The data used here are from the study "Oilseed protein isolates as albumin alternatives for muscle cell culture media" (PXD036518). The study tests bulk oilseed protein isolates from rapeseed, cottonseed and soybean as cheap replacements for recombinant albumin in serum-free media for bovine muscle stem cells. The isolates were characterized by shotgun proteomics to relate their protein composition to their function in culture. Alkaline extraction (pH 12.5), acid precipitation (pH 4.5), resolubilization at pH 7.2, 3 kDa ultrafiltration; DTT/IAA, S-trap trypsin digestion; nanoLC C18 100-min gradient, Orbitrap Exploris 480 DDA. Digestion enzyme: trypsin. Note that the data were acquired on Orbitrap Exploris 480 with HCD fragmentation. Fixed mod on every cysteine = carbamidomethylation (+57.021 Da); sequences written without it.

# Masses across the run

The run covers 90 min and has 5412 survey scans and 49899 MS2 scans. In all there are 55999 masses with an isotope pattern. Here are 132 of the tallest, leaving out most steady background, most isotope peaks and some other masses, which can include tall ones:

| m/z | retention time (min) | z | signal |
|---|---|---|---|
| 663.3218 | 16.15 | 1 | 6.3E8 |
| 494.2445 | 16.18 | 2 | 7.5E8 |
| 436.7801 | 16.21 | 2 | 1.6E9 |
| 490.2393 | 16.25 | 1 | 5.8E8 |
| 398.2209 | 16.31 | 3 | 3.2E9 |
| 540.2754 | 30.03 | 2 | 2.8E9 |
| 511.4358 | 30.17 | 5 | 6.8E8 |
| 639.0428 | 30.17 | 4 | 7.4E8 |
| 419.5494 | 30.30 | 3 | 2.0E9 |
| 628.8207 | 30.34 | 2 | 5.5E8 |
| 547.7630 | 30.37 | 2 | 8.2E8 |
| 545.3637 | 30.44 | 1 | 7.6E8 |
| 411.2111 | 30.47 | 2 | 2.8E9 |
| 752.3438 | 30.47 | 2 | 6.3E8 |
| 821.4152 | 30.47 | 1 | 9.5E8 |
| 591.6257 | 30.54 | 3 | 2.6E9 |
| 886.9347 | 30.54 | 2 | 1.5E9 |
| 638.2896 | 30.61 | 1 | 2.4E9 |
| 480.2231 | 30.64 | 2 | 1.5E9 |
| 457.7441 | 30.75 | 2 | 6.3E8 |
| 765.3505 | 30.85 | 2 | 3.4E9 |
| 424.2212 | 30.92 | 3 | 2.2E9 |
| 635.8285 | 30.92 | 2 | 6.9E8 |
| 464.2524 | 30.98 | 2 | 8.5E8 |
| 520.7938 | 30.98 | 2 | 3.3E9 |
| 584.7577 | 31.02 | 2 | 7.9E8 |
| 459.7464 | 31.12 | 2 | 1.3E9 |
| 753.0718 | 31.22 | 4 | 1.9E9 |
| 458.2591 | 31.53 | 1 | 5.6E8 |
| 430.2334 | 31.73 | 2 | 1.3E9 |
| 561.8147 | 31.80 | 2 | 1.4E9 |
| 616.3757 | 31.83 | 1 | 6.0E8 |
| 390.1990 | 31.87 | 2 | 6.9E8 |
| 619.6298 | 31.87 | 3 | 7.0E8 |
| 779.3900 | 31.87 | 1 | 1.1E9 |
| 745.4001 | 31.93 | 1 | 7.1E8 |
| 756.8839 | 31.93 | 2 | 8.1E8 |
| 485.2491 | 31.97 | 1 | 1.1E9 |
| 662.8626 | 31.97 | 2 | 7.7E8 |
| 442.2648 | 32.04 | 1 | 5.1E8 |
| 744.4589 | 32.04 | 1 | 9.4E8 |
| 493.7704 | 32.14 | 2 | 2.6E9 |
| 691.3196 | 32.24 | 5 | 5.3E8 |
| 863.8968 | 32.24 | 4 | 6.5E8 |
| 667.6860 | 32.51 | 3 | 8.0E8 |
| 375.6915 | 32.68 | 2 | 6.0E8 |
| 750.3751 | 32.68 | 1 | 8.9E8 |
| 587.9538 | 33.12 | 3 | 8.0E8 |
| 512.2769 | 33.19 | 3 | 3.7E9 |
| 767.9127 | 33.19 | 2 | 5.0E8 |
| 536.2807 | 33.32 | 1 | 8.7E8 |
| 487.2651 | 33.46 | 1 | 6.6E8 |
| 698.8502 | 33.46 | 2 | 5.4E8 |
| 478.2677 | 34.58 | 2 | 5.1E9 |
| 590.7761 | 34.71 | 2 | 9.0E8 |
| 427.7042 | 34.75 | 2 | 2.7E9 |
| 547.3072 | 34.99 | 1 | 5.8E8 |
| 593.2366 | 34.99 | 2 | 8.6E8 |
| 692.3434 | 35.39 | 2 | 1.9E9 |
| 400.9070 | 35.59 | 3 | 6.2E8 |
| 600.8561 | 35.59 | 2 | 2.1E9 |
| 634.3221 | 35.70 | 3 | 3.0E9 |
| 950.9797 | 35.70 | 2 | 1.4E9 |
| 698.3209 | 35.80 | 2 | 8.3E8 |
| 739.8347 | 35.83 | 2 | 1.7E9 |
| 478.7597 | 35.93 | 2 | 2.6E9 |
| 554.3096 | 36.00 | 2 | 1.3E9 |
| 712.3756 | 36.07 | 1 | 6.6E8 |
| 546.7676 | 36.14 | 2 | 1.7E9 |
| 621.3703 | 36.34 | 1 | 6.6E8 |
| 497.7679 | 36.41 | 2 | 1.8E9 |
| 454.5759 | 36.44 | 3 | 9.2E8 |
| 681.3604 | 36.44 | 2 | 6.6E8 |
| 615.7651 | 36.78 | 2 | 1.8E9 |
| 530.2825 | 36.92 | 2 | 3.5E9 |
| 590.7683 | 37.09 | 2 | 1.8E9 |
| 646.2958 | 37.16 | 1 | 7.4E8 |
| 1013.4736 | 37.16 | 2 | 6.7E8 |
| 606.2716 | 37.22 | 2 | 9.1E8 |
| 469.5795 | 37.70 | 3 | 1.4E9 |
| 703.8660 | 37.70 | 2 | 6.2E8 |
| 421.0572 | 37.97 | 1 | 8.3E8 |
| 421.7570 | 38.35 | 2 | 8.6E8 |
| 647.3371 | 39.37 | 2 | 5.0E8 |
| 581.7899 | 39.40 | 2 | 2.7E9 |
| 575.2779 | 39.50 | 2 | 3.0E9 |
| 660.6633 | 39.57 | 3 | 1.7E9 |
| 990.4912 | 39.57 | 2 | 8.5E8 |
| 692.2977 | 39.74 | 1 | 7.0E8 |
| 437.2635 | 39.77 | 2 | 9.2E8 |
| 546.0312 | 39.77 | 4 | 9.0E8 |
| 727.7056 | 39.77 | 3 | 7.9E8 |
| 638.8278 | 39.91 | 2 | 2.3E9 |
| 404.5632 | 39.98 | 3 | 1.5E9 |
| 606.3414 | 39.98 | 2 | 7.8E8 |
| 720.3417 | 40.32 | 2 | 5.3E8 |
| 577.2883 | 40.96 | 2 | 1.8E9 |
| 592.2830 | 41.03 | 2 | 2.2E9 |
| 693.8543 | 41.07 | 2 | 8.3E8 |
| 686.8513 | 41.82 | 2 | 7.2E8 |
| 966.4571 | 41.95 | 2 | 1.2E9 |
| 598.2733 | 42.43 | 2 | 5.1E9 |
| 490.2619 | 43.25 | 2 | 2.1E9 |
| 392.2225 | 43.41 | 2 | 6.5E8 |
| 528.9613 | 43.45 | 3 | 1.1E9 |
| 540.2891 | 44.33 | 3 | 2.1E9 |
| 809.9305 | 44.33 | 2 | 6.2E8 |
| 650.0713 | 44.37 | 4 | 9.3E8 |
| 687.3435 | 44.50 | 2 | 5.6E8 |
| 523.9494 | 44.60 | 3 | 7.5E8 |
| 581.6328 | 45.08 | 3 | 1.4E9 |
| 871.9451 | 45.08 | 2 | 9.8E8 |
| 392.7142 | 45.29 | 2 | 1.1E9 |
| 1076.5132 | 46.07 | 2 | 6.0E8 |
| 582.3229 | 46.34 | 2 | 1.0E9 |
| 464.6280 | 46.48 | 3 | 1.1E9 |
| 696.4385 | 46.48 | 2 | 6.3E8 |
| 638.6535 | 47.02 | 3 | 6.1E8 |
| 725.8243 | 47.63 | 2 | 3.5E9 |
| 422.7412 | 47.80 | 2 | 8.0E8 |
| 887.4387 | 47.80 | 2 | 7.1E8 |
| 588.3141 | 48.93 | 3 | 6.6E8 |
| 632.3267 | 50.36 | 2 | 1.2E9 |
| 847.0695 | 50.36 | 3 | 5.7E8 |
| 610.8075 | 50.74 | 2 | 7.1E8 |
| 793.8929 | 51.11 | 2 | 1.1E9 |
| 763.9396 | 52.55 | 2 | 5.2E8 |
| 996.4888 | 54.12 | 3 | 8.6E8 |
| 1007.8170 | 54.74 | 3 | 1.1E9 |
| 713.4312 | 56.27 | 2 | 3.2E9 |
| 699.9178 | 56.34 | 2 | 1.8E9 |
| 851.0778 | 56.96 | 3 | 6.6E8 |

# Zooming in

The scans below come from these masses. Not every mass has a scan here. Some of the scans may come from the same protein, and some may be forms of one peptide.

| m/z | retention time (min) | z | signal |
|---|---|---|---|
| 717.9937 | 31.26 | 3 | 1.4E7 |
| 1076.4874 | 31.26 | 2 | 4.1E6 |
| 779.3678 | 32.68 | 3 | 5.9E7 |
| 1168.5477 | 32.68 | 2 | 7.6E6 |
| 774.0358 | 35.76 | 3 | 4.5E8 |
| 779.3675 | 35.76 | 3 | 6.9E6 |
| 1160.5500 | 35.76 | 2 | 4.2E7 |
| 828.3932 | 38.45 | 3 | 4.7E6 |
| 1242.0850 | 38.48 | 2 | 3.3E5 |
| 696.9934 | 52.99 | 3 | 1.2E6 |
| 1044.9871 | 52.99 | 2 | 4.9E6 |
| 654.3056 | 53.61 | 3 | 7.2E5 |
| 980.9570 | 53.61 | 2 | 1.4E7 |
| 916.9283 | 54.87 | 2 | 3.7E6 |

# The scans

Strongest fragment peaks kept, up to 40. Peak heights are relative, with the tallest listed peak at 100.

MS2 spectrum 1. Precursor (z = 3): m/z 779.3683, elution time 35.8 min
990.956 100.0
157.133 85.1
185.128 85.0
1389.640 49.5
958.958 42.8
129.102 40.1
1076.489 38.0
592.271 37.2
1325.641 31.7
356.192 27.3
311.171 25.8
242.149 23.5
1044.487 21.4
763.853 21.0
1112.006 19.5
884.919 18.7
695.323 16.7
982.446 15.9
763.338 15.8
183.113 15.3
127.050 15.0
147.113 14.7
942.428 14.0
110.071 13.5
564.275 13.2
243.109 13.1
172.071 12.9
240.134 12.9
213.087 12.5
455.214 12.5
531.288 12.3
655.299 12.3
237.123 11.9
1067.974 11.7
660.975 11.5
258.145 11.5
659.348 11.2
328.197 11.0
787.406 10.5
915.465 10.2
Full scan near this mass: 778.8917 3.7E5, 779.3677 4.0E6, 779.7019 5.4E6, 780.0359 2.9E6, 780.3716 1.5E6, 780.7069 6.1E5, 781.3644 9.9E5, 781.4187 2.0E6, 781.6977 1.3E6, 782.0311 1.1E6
Fragment ions:
  147.113 y1
  531.288 y4
  659.348 y5
  787.406 y6
  915.465 y7
  1389.640 y11
  695.323 y11²⁺
  763.853 y12²⁺
  884.919 y14²⁺
  942.428 y15²⁺
  990.956 y16²⁺
  1076.489 y18²⁺
  1112.006 y19²⁺
  185.128 b2
  242.149 b3
  356.192 b4
  129.102 y1-H2O
  258.145 y2-NH3
  1325.641 y11-CH4SO
  958.958 y16-CH4SO²⁺
  982.446 y16-NH3²⁺
  1044.487 y18-CH4SO²⁺
  1067.974 y18-NH3²⁺
  157.133 a2
  328.197 a4
  172.071 int(GN)
  213.087 int(PD)
  243.109 int(AGN)
  455.214 int(PDIE)
  592.271 int(PDIEH)
  110.071 immonium H
Best candidate: LAGNPDIEHPETM(+15.99)QQQQQQK
Reliability: high
Protein: Glycinin G5 (GY5, P04347)

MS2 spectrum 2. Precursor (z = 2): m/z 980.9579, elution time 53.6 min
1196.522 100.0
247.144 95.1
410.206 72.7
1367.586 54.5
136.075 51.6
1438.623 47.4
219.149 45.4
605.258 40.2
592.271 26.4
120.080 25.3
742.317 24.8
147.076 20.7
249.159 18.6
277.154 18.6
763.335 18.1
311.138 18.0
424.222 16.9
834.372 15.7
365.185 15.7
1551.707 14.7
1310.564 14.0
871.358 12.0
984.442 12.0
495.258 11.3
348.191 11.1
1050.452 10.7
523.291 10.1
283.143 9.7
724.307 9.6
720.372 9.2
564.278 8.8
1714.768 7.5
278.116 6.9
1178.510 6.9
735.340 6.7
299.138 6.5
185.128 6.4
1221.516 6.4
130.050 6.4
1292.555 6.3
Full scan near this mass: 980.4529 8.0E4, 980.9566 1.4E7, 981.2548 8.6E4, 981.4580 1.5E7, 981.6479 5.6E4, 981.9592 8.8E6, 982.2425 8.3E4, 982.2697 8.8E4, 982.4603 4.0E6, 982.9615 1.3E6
Fragment ions:
  147.076 y1
  278.116 y2
  605.258 y5
  742.317 y6
  871.358 y7
  984.442 y8
  1196.522 y10
  1310.564 y11
  1367.586 y12
  1438.623 y13
  1551.707 y14
  1714.768 y15
  247.144 b2
  410.206 b3
  523.291 b4
  130.050 y1-NH3
  724.307 y6-H2O
  1178.510 y10-H2O
  1292.555 y11-H2O
  219.149 a2
  185.128 int(LA)
  249.159 int(YL-CO)
  277.154 int(YL)
  283.143 int(FY-CO)
  311.138 int(FY)
  348.191 int(YLA)
  424.222 int(FYL)
  495.258 int(FYLA)
  592.271 int(PDIEH)
  120.080 immonium F
  136.075 immonium Y
Best candidate: VFYLAGNPDIEHPETMQ
Reliability: high
Protein: Glycinin G5 (GY5, P04347)

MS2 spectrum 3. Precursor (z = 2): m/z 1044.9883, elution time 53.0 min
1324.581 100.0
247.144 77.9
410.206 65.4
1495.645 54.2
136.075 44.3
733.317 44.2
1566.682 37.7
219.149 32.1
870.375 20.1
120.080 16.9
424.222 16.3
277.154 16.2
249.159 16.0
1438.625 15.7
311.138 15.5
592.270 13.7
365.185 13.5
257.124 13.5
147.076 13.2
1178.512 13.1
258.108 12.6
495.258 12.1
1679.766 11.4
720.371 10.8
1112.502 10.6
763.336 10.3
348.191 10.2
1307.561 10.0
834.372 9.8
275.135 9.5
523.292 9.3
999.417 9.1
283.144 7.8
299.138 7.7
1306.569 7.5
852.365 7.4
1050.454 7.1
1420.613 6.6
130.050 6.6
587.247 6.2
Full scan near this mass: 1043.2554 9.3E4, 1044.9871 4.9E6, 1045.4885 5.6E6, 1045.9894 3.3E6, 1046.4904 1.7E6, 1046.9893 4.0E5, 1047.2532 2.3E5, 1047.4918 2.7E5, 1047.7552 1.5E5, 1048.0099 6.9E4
Compared with scan 2, the neutral mass is about 128.06 Da heavier. Recurring here: that scan's b2, b3, b4 and y1. Shifted by that mass: scan 2's y5 to 733.317 (y6 here), y6 to 870.375 (y7 here), y7 to 999.417 (y8 here), y8 to 1112.502 (y9 here), y10 to 1324.581 (y11 here).
Fragment ions:
  147.076 y1
  275.135 y2
  733.317 y6
  870.375 y7
  999.417 y8
  1112.502 y9
  1324.581 y11
  1438.625 y12
  1495.645 y13
  1566.682 y14
  1679.766 y15
  247.144 b2
  410.206 b3
  523.292 b4
  130.050 y1-NH3
  257.124 y2-H2O
  258.108 y2-NH3
  852.365 y7-H2O
  1306.569 y11-H2O
  1307.561 y11-NH3
  1420.613 y12-H2O
  219.149 a2
  249.159 int(YL-CO)
  277.154 int(YL)
  283.144 int(FY-CO)
  311.138 int(FY)
  348.191 int(YLA)
  424.222 int(FYL)
  495.258 int(FYLA)
  587.247 int(PETMQ)
  592.270 int(PDIEH)
  120.080 immonium F
  136.075 immonium Y
Best candidate: VFYLAGNPDIEHPETMQQ
Reliability: high
Protein: Glycinin G5 (GY5, P04347)

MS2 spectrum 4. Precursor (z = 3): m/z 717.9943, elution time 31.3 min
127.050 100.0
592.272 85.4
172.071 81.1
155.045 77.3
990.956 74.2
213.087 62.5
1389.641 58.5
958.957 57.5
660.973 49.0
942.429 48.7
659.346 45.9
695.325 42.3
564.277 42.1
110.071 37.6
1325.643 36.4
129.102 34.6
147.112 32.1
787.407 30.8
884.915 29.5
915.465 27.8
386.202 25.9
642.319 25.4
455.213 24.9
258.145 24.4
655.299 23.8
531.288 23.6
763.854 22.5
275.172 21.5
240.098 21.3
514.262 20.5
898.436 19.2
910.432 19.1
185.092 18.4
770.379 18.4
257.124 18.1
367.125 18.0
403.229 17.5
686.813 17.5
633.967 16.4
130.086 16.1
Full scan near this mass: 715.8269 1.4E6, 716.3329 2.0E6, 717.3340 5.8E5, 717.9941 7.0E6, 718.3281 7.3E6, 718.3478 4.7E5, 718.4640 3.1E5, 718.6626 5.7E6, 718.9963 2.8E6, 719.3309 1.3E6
Compared with scan 1, this peptide measures about 184.12 Da lighter. The peaks in common include that scan's y6, y7, y11, y11²⁺, y12²⁺, y14²⁺, y15²⁺ and y16²⁺. Shifted by that mass: that scan's b4 to 172.071 (b2 here).
Fragment ions:
  147.112 y1
  275.172 y2
  403.229 y3
  531.288 y4
  659.346 y5
  787.407 y6
  915.465 y7
  1389.641 y11
  695.325 y11²⁺
  763.854 y12²⁺
  884.915 y14²⁺
  942.429 y15²⁺
  990.956 y16²⁺
  660.973 y16³⁺
  172.071 b2
  129.102 y1-H2O
  130.086 y1-NH3
  258.145 y2-NH3
  386.202 y3-NH3
  514.262 y4-NH3
  642.319 y5-NH3
  770.379 y6-NH3
  898.436 y7-NH3
  1325.643 y11-CH4SO
  686.813 y11-NH3²⁺
  910.432 y15-CH4SO²⁺
  958.957 y16-CH4SO²⁺
  155.045 b2-NH3
  367.125 b4-NH3
  185.092 int(PD-CO)
  213.087 int(PD)
  257.124 int(QQ)
  455.213 int(PDIE)
  592.272 int(PDIEH)
  110.071 immonium H
Best candidate: GNPDIEHPETM(+15.99)QQQQQQK
Reliability: fairly high
Protein: Glycinin G5 (GY5, P04347)

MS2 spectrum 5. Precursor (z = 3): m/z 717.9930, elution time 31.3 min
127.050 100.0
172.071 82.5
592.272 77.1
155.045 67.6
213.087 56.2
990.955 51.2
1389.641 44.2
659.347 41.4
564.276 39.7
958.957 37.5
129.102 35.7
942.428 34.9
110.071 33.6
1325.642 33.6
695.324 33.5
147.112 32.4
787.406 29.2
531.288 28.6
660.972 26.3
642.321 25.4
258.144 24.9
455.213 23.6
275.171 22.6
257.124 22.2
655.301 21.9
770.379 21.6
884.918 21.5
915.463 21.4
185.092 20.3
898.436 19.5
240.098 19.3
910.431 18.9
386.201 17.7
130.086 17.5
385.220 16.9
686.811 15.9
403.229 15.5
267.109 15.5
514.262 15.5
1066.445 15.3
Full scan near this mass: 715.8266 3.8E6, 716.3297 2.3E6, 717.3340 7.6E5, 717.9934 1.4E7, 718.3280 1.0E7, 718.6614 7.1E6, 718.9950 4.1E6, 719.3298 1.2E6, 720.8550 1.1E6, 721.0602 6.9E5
Same precursor as scan 4 and at about the same time. Shared peaks include that scan's y6, y7, y11, y11²⁺, y14²⁺, y15²⁺, y16²⁺ and y16³⁺.
Fragment ions:
  147.112 y1
  275.171 y2
  403.229 y3
  531.288 y4
  659.347 y5
  787.406 y6
  915.463 y7
  1389.641 y11
  695.324 y11²⁺
  884.918 y14²⁺
  942.428 y15²⁺
  990.955 y16²⁺
  660.972 y16³⁺
  172.071 b2
  129.102 y1-H2O
  130.086 y1-NH3
  258.144 y2-NH3
  385.220 y3-H2O
  386.201 y3-NH3
  514.262 y4-NH3
  642.321 y5-NH3
  770.379 y6-NH3
  898.436 y7-NH3
  1325.642 y11-CH4SO
  686.811 y11-NH3²⁺
  910.431 y15-CH4SO²⁺
  958.957 y16-CH4SO²⁺
  155.045 b2-NH3
  185.092 int(PD-CO)
  213.087 int(PD)
  257.124 int(QQ)
  267.109 int(EH)
  455.213 int(PDIE)
  592.272 int(PDIEH)
  110.071 immonium H
Best candidate: GNPDIEHPETM(+15.99)QQQQQQK
Reliability: fairly high
Protein: Glycinin G5 (GY5, P04347)

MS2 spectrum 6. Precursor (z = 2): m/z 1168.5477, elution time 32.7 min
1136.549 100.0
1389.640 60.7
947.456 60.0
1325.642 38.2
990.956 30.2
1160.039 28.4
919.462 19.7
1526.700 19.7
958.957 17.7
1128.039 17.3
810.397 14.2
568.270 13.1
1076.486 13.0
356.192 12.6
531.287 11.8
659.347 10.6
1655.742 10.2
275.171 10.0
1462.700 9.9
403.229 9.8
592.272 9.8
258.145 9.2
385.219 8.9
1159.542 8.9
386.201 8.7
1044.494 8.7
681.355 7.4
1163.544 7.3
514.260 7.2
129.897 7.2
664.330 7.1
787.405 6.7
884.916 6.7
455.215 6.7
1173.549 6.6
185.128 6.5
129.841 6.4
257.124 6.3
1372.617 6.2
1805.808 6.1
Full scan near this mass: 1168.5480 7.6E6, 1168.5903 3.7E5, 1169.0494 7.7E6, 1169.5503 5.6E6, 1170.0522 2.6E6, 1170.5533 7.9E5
The same neutral mass as scan 1, in a different charge state, but 3 min earlier. Shared peaks include that scan's b4, y4, y5, y6, y11, y14²⁺, y16²⁺ and y18²⁺.
Fragment ions:
  275.171 y2
  403.229 y3
  531.287 y4
  659.347 y5
  787.405 y6
  1163.544 y9
  1389.640 y11
  1526.700 y12
  1655.742 y13
  884.916 y14²⁺
  990.956 y16²⁺
  1076.486 y18²⁺
  185.128 b2
  356.192 b4
  568.270 b6
  681.355 b7
  810.397 b8
  947.456 b9
  1173.549 b11
  1805.808 b16
  258.145 y2-NH3
  385.219 y3-H2O
  386.201 y3-NH3
  514.260 y4-NH3
  1325.642 y11-CH4SO
  1372.617 y11-NH3
  1462.700 y12-CH4SO
  958.957 y16-CH4SO²⁺
  1044.494 y18-CH4SO²⁺
  664.330 b7-NH3
  919.462 a9
  1136.549 precursor-CH4SO²⁺
  1159.542 precursor-H2O²⁺
  1160.039 precursor-NH3²⁺
  257.124 int(QQ)
  455.215 int(PDIE)
  592.272 int(PDIEH)
Best candidate: LAGNPDIEHPETM(+15.99)QQQQQQK
Reliability: high
Protein: Glycinin G5 (GY5, P04347)

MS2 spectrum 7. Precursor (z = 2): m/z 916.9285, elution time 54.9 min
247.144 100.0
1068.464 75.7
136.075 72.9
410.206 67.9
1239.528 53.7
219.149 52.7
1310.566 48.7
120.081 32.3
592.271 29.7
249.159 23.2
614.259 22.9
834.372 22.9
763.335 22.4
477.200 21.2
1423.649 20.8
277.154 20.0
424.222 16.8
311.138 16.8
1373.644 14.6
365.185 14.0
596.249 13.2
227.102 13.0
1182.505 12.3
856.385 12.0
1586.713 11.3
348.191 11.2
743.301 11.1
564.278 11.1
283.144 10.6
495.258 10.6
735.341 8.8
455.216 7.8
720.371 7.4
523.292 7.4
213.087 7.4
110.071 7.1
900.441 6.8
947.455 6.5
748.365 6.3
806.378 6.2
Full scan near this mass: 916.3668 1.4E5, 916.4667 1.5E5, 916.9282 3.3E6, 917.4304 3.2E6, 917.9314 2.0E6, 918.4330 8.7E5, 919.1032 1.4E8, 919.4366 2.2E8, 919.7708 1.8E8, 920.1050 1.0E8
Against scan 2, the neutral mass is about 128.06 Da lighter. Shared peaks include that scan's b2, b3 and b4. Shifted by that mass: that scan's y5 to 477.200 (y4 here), y6 to 614.259 (y5 here), y7 to 743.301 (y6 here), y8 to 856.385 (y7 here), y10 to 1068.464 (y9 here).
Fragment ions:
  477.200 y4
  614.259 y5
  743.301 y6
  856.385 y7
  1068.464 y9
  1182.505 y10
  1239.528 y11
  1310.566 y12
  1423.649 y13
  1586.713 y14
  247.144 b2
  410.206 b3
  523.292 b4
  596.249 y5-H2O
  748.365 b7-NH3
  219.149 a2
  213.087 int(PD)
  227.102 int(PE)
  249.159 int(YL-CO)
  277.154 int(YL)
  283.144 int(FY-CO)
  311.138 int(FY)
  348.191 int(YLA)
  424.222 int(FYL)
  455.216 int(PDIE)
  495.258 int(FYLA)
  592.271 int(PDIEH)
  110.071 immonium H
  120.081 immonium F
  136.075 immonium Y
Best candidate: VFYLAGNPDIEHPETM
Reliability: high
Protein: Glycinin G5 (GY5, P04347)

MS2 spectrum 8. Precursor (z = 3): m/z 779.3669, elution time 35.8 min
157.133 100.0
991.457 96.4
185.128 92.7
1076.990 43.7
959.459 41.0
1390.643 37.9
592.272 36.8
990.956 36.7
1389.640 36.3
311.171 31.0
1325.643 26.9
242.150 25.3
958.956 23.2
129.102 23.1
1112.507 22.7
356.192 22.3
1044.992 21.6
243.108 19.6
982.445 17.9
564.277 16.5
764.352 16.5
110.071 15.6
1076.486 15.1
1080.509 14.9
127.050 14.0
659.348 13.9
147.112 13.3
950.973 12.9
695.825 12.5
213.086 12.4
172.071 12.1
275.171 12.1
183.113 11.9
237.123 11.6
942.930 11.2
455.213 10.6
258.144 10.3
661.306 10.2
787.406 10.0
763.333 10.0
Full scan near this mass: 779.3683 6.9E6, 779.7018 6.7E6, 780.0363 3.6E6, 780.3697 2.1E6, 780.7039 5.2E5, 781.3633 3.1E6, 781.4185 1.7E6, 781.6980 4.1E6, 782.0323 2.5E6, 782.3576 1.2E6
Same neutral mass as scan 6, in a different charge state, but 3 min later. Recurring here: that scan's b2, b4, y2, y5, y6, y11, y16²⁺ and y18²⁺.
Fragment ions:
  147.112 y1
  275.171 y2
  659.348 y5
  787.406 y6
  1389.640 y11
  990.956 y16²⁺
  1076.486 y18²⁺
  185.128 b2
  242.150 b3
  356.192 b4
  129.102 y1-H2O
  258.144 y2-NH3
  1325.643 y11-CH4SO
  958.956 y16-CH4SO²⁺
  982.445 y16-NH3²⁺
  157.133 a2
  172.071 int(GN)
  213.086 int(PD)
  243.108 int(AGN)
  455.213 int(PDIE)
  592.272 int(PDIEH)
  110.071 immonium H
  959.459 y16-CH4SO²⁺ M+1
  1390.643 y11 M+1
Best candidate: LAGNPDIEHPETM(+15.99)QQQQQQK
Reliability: fairly high
Protein: Glycinin G5 (GY5, P04347)

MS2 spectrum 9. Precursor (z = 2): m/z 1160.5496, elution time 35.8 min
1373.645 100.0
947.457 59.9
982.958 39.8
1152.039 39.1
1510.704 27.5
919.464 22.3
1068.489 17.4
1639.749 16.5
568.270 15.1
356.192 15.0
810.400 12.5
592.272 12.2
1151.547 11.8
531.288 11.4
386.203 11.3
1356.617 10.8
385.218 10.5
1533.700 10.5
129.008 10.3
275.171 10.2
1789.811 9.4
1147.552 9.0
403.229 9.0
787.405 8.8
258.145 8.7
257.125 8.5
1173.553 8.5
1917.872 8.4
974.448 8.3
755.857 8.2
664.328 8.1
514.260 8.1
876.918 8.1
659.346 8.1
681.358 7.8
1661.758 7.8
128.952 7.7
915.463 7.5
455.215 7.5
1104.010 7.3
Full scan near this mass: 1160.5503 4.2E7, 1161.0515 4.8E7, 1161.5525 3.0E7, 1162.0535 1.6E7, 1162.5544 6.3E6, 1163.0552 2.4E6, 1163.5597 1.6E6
Against scan 8, the neutral mass is about 15.99 Da lighter. The peaks in common include scan 8's b4, y2, y5 and y6. Shifted by that mass, divided by the ion's charge: scan 8's y11 to 1373.645, y16²⁺ to 982.958, y18²⁺ to 1068.489.
Fragment ions:
  275.171 y2
  403.229 y3
  531.288 y4
  659.346 y5
  787.405 y6
  915.463 y7
  1147.552 y9
  1373.645 y11
  1510.704 y12
  755.857 y12²⁺
  1639.749 y13
  876.918 y14²⁺
  982.958 y16²⁺
  1068.489 y18²⁺
  1104.010 y19²⁺
  356.192 b4
  568.270 b6
  681.358 b7
  810.400 b8
  947.457 b9
  1173.553 b11
  1533.700 b14
  1661.758 b15
  1789.811 b16
  1917.872 b17
  258.145 y2-NH3
  385.218 y3-H2O
  386.203 y3-NH3
  514.260 y4-NH3
  1356.617 y11-NH3
  974.448 y16-NH3²⁺
  664.328 b7-NH3
  919.464 a9
  1151.547 precursor-H2O²⁺
  1152.039 precursor-NH3²⁺
  257.125 int(QQ)
  455.215 int(PDIE)
  592.272 int(PDIEH)
Best candidate: LAGNPDIEHPETMQQQQQQK
Reliability: high
Protein: Glycinin G5 (GY5, P04347)

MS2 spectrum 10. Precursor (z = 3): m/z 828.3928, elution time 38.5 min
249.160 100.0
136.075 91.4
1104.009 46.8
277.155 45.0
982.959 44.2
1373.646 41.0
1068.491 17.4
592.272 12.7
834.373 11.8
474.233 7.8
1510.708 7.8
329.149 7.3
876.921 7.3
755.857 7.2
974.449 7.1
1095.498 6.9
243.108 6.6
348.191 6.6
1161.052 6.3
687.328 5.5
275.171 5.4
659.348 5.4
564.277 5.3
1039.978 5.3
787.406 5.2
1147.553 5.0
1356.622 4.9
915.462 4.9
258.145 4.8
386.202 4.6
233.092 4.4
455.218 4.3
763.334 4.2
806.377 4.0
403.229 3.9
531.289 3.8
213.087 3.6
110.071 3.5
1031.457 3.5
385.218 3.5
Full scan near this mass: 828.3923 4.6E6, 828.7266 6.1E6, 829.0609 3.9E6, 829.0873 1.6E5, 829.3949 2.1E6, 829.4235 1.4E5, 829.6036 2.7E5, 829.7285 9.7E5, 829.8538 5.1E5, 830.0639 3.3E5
Against scan 9, this peptide measures about 163.07 Da heavier. Shared peaks include scan 9's y9, y11, y12, y12²⁺, y14²⁺, y16²⁺, y18²⁺ and y19²⁺.
Fragment ions:
  275.171 y2
  403.229 y3
  531.289 y4
  659.348 y5
  787.406 y6
  915.462 y7
  1147.553 y9
  1373.646 y11
  687.328 y11²⁺
  1510.708 y12
  755.857 y12²⁺
  876.921 y14²⁺
  982.959 y16²⁺
  1039.978 y17²⁺
  1068.491 y18²⁺
  1104.009 y19²⁺
  277.155 b2
  348.191 b3
  258.145 y2-NH3
  385.218 y3-H2O
  386.202 y3-NH3
  1356.622 y11-NH3
  974.449 y16-NH3²⁺
  1095.498 y19-NH3²⁺
  249.160 a2
  213.087 int(PD)
  243.108 int(AGN)
  592.272 int(PDIEH)
  110.071 immonium H
  136.075 immonium Y
Best candidate: YLAGNPDIEHPETMQQQQQQK
Reliability: high
Protein: Glycinin G5 (GY5, P04347)

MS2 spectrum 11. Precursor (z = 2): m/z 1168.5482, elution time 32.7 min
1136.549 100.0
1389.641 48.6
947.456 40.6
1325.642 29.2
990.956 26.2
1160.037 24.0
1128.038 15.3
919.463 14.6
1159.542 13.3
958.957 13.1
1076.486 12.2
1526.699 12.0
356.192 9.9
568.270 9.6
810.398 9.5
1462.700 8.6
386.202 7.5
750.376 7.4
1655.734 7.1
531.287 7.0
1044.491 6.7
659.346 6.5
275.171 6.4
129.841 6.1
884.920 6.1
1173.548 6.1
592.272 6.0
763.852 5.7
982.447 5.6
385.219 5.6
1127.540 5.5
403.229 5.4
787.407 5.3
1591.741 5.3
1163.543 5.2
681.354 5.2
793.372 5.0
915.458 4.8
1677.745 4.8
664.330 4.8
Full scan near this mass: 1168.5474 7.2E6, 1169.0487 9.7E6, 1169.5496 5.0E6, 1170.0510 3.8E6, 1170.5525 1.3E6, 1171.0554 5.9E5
The same precursor as scan 6 and at about the same time. Shared peaks include that scan's y6, y9, y11, y12, y13, y14²⁺, y16²⁺ and y18²⁺.
Fragment ions:
  275.171 y2
  403.229 y3
  531.287 y4
  659.346 y5
  787.407 y6
  915.458 y7
  1163.543 y9
  1389.641 y11
  1526.699 y12
  763.852 y12²⁺
  1655.734 y13
  884.920 y14²⁺
  990.956 y16²⁺
  1076.486 y18²⁺
  356.192 b4
  568.270 b6
  681.354 b7
  810.398 b8
  947.456 b9
  1173.548 b11
  1677.745 b15
  385.219 y3-H2O
  386.202 y3-NH3
  1325.642 y11-CH4SO
  1462.700 y12-CH4SO
  1591.741 y13-CH4SO
  958.957 y16-CH4SO²⁺
  982.447 y16-NH3²⁺
  1044.491 y18-CH4SO²⁺
  664.330 b7-NH3
  793.372 b8-NH3
  919.463 a9
  1136.549 precursor-CH4SO²⁺
  1159.542 precursor-H2O²⁺
  1160.037 precursor-NH3²⁺
  592.272 int(PDIEH)
Best candidate: LAGNPDIEHPETM(+15.99)QQQQQQK
Reliability: high
Protein: Glycinin G5 (GY5, P04347)

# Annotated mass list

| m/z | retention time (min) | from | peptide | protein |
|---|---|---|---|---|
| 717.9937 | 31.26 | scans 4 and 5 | GNPDIEHPETM(+15.99)QQQQQQK | GY5 |
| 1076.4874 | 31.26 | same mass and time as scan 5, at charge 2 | GNPDIEHPETM(+15.99)QQQQQQK | GY5 |
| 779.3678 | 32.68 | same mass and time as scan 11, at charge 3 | LAGNPDIEHPETM(+15.99)QQQQQQK | GY5 |
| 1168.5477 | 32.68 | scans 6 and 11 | LAGNPDIEHPETM(+15.99)QQQQQQK | GY5 |
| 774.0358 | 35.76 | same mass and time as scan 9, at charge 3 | LAGNPDIEHPETMQQQQQQK | GY5 |
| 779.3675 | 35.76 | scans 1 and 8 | LAGNPDIEHPETM(+15.99)QQQQQQK | GY5 |
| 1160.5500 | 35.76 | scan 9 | LAGNPDIEHPETMQQQQQQK | GY5 |
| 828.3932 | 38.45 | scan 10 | YLAGNPDIEHPETMQQQQQQK | GY5 |
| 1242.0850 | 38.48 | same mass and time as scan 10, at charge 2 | YLAGNPDIEHPETMQQQQQQK | GY5 |
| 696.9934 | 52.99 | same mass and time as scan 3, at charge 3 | VFYLAGNPDIEHPETMQQ | GY5 |
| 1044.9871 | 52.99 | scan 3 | VFYLAGNPDIEHPETMQQ | GY5 |
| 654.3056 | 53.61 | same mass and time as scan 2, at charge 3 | VFYLAGNPDIEHPETMQ | GY5 |
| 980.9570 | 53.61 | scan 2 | VFYLAGNPDIEHPETMQ | GY5 |
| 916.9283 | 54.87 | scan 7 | VFYLAGNPDIEHPETM | GY5 |

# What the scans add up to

- Scans 1, 2, 3, 4, 5, 6, 7, 8, 9, 10 and 11: 6 peptides of Glycinin G5 (GY5, P04347). These scans cover residues 186-208 of its 516 residues.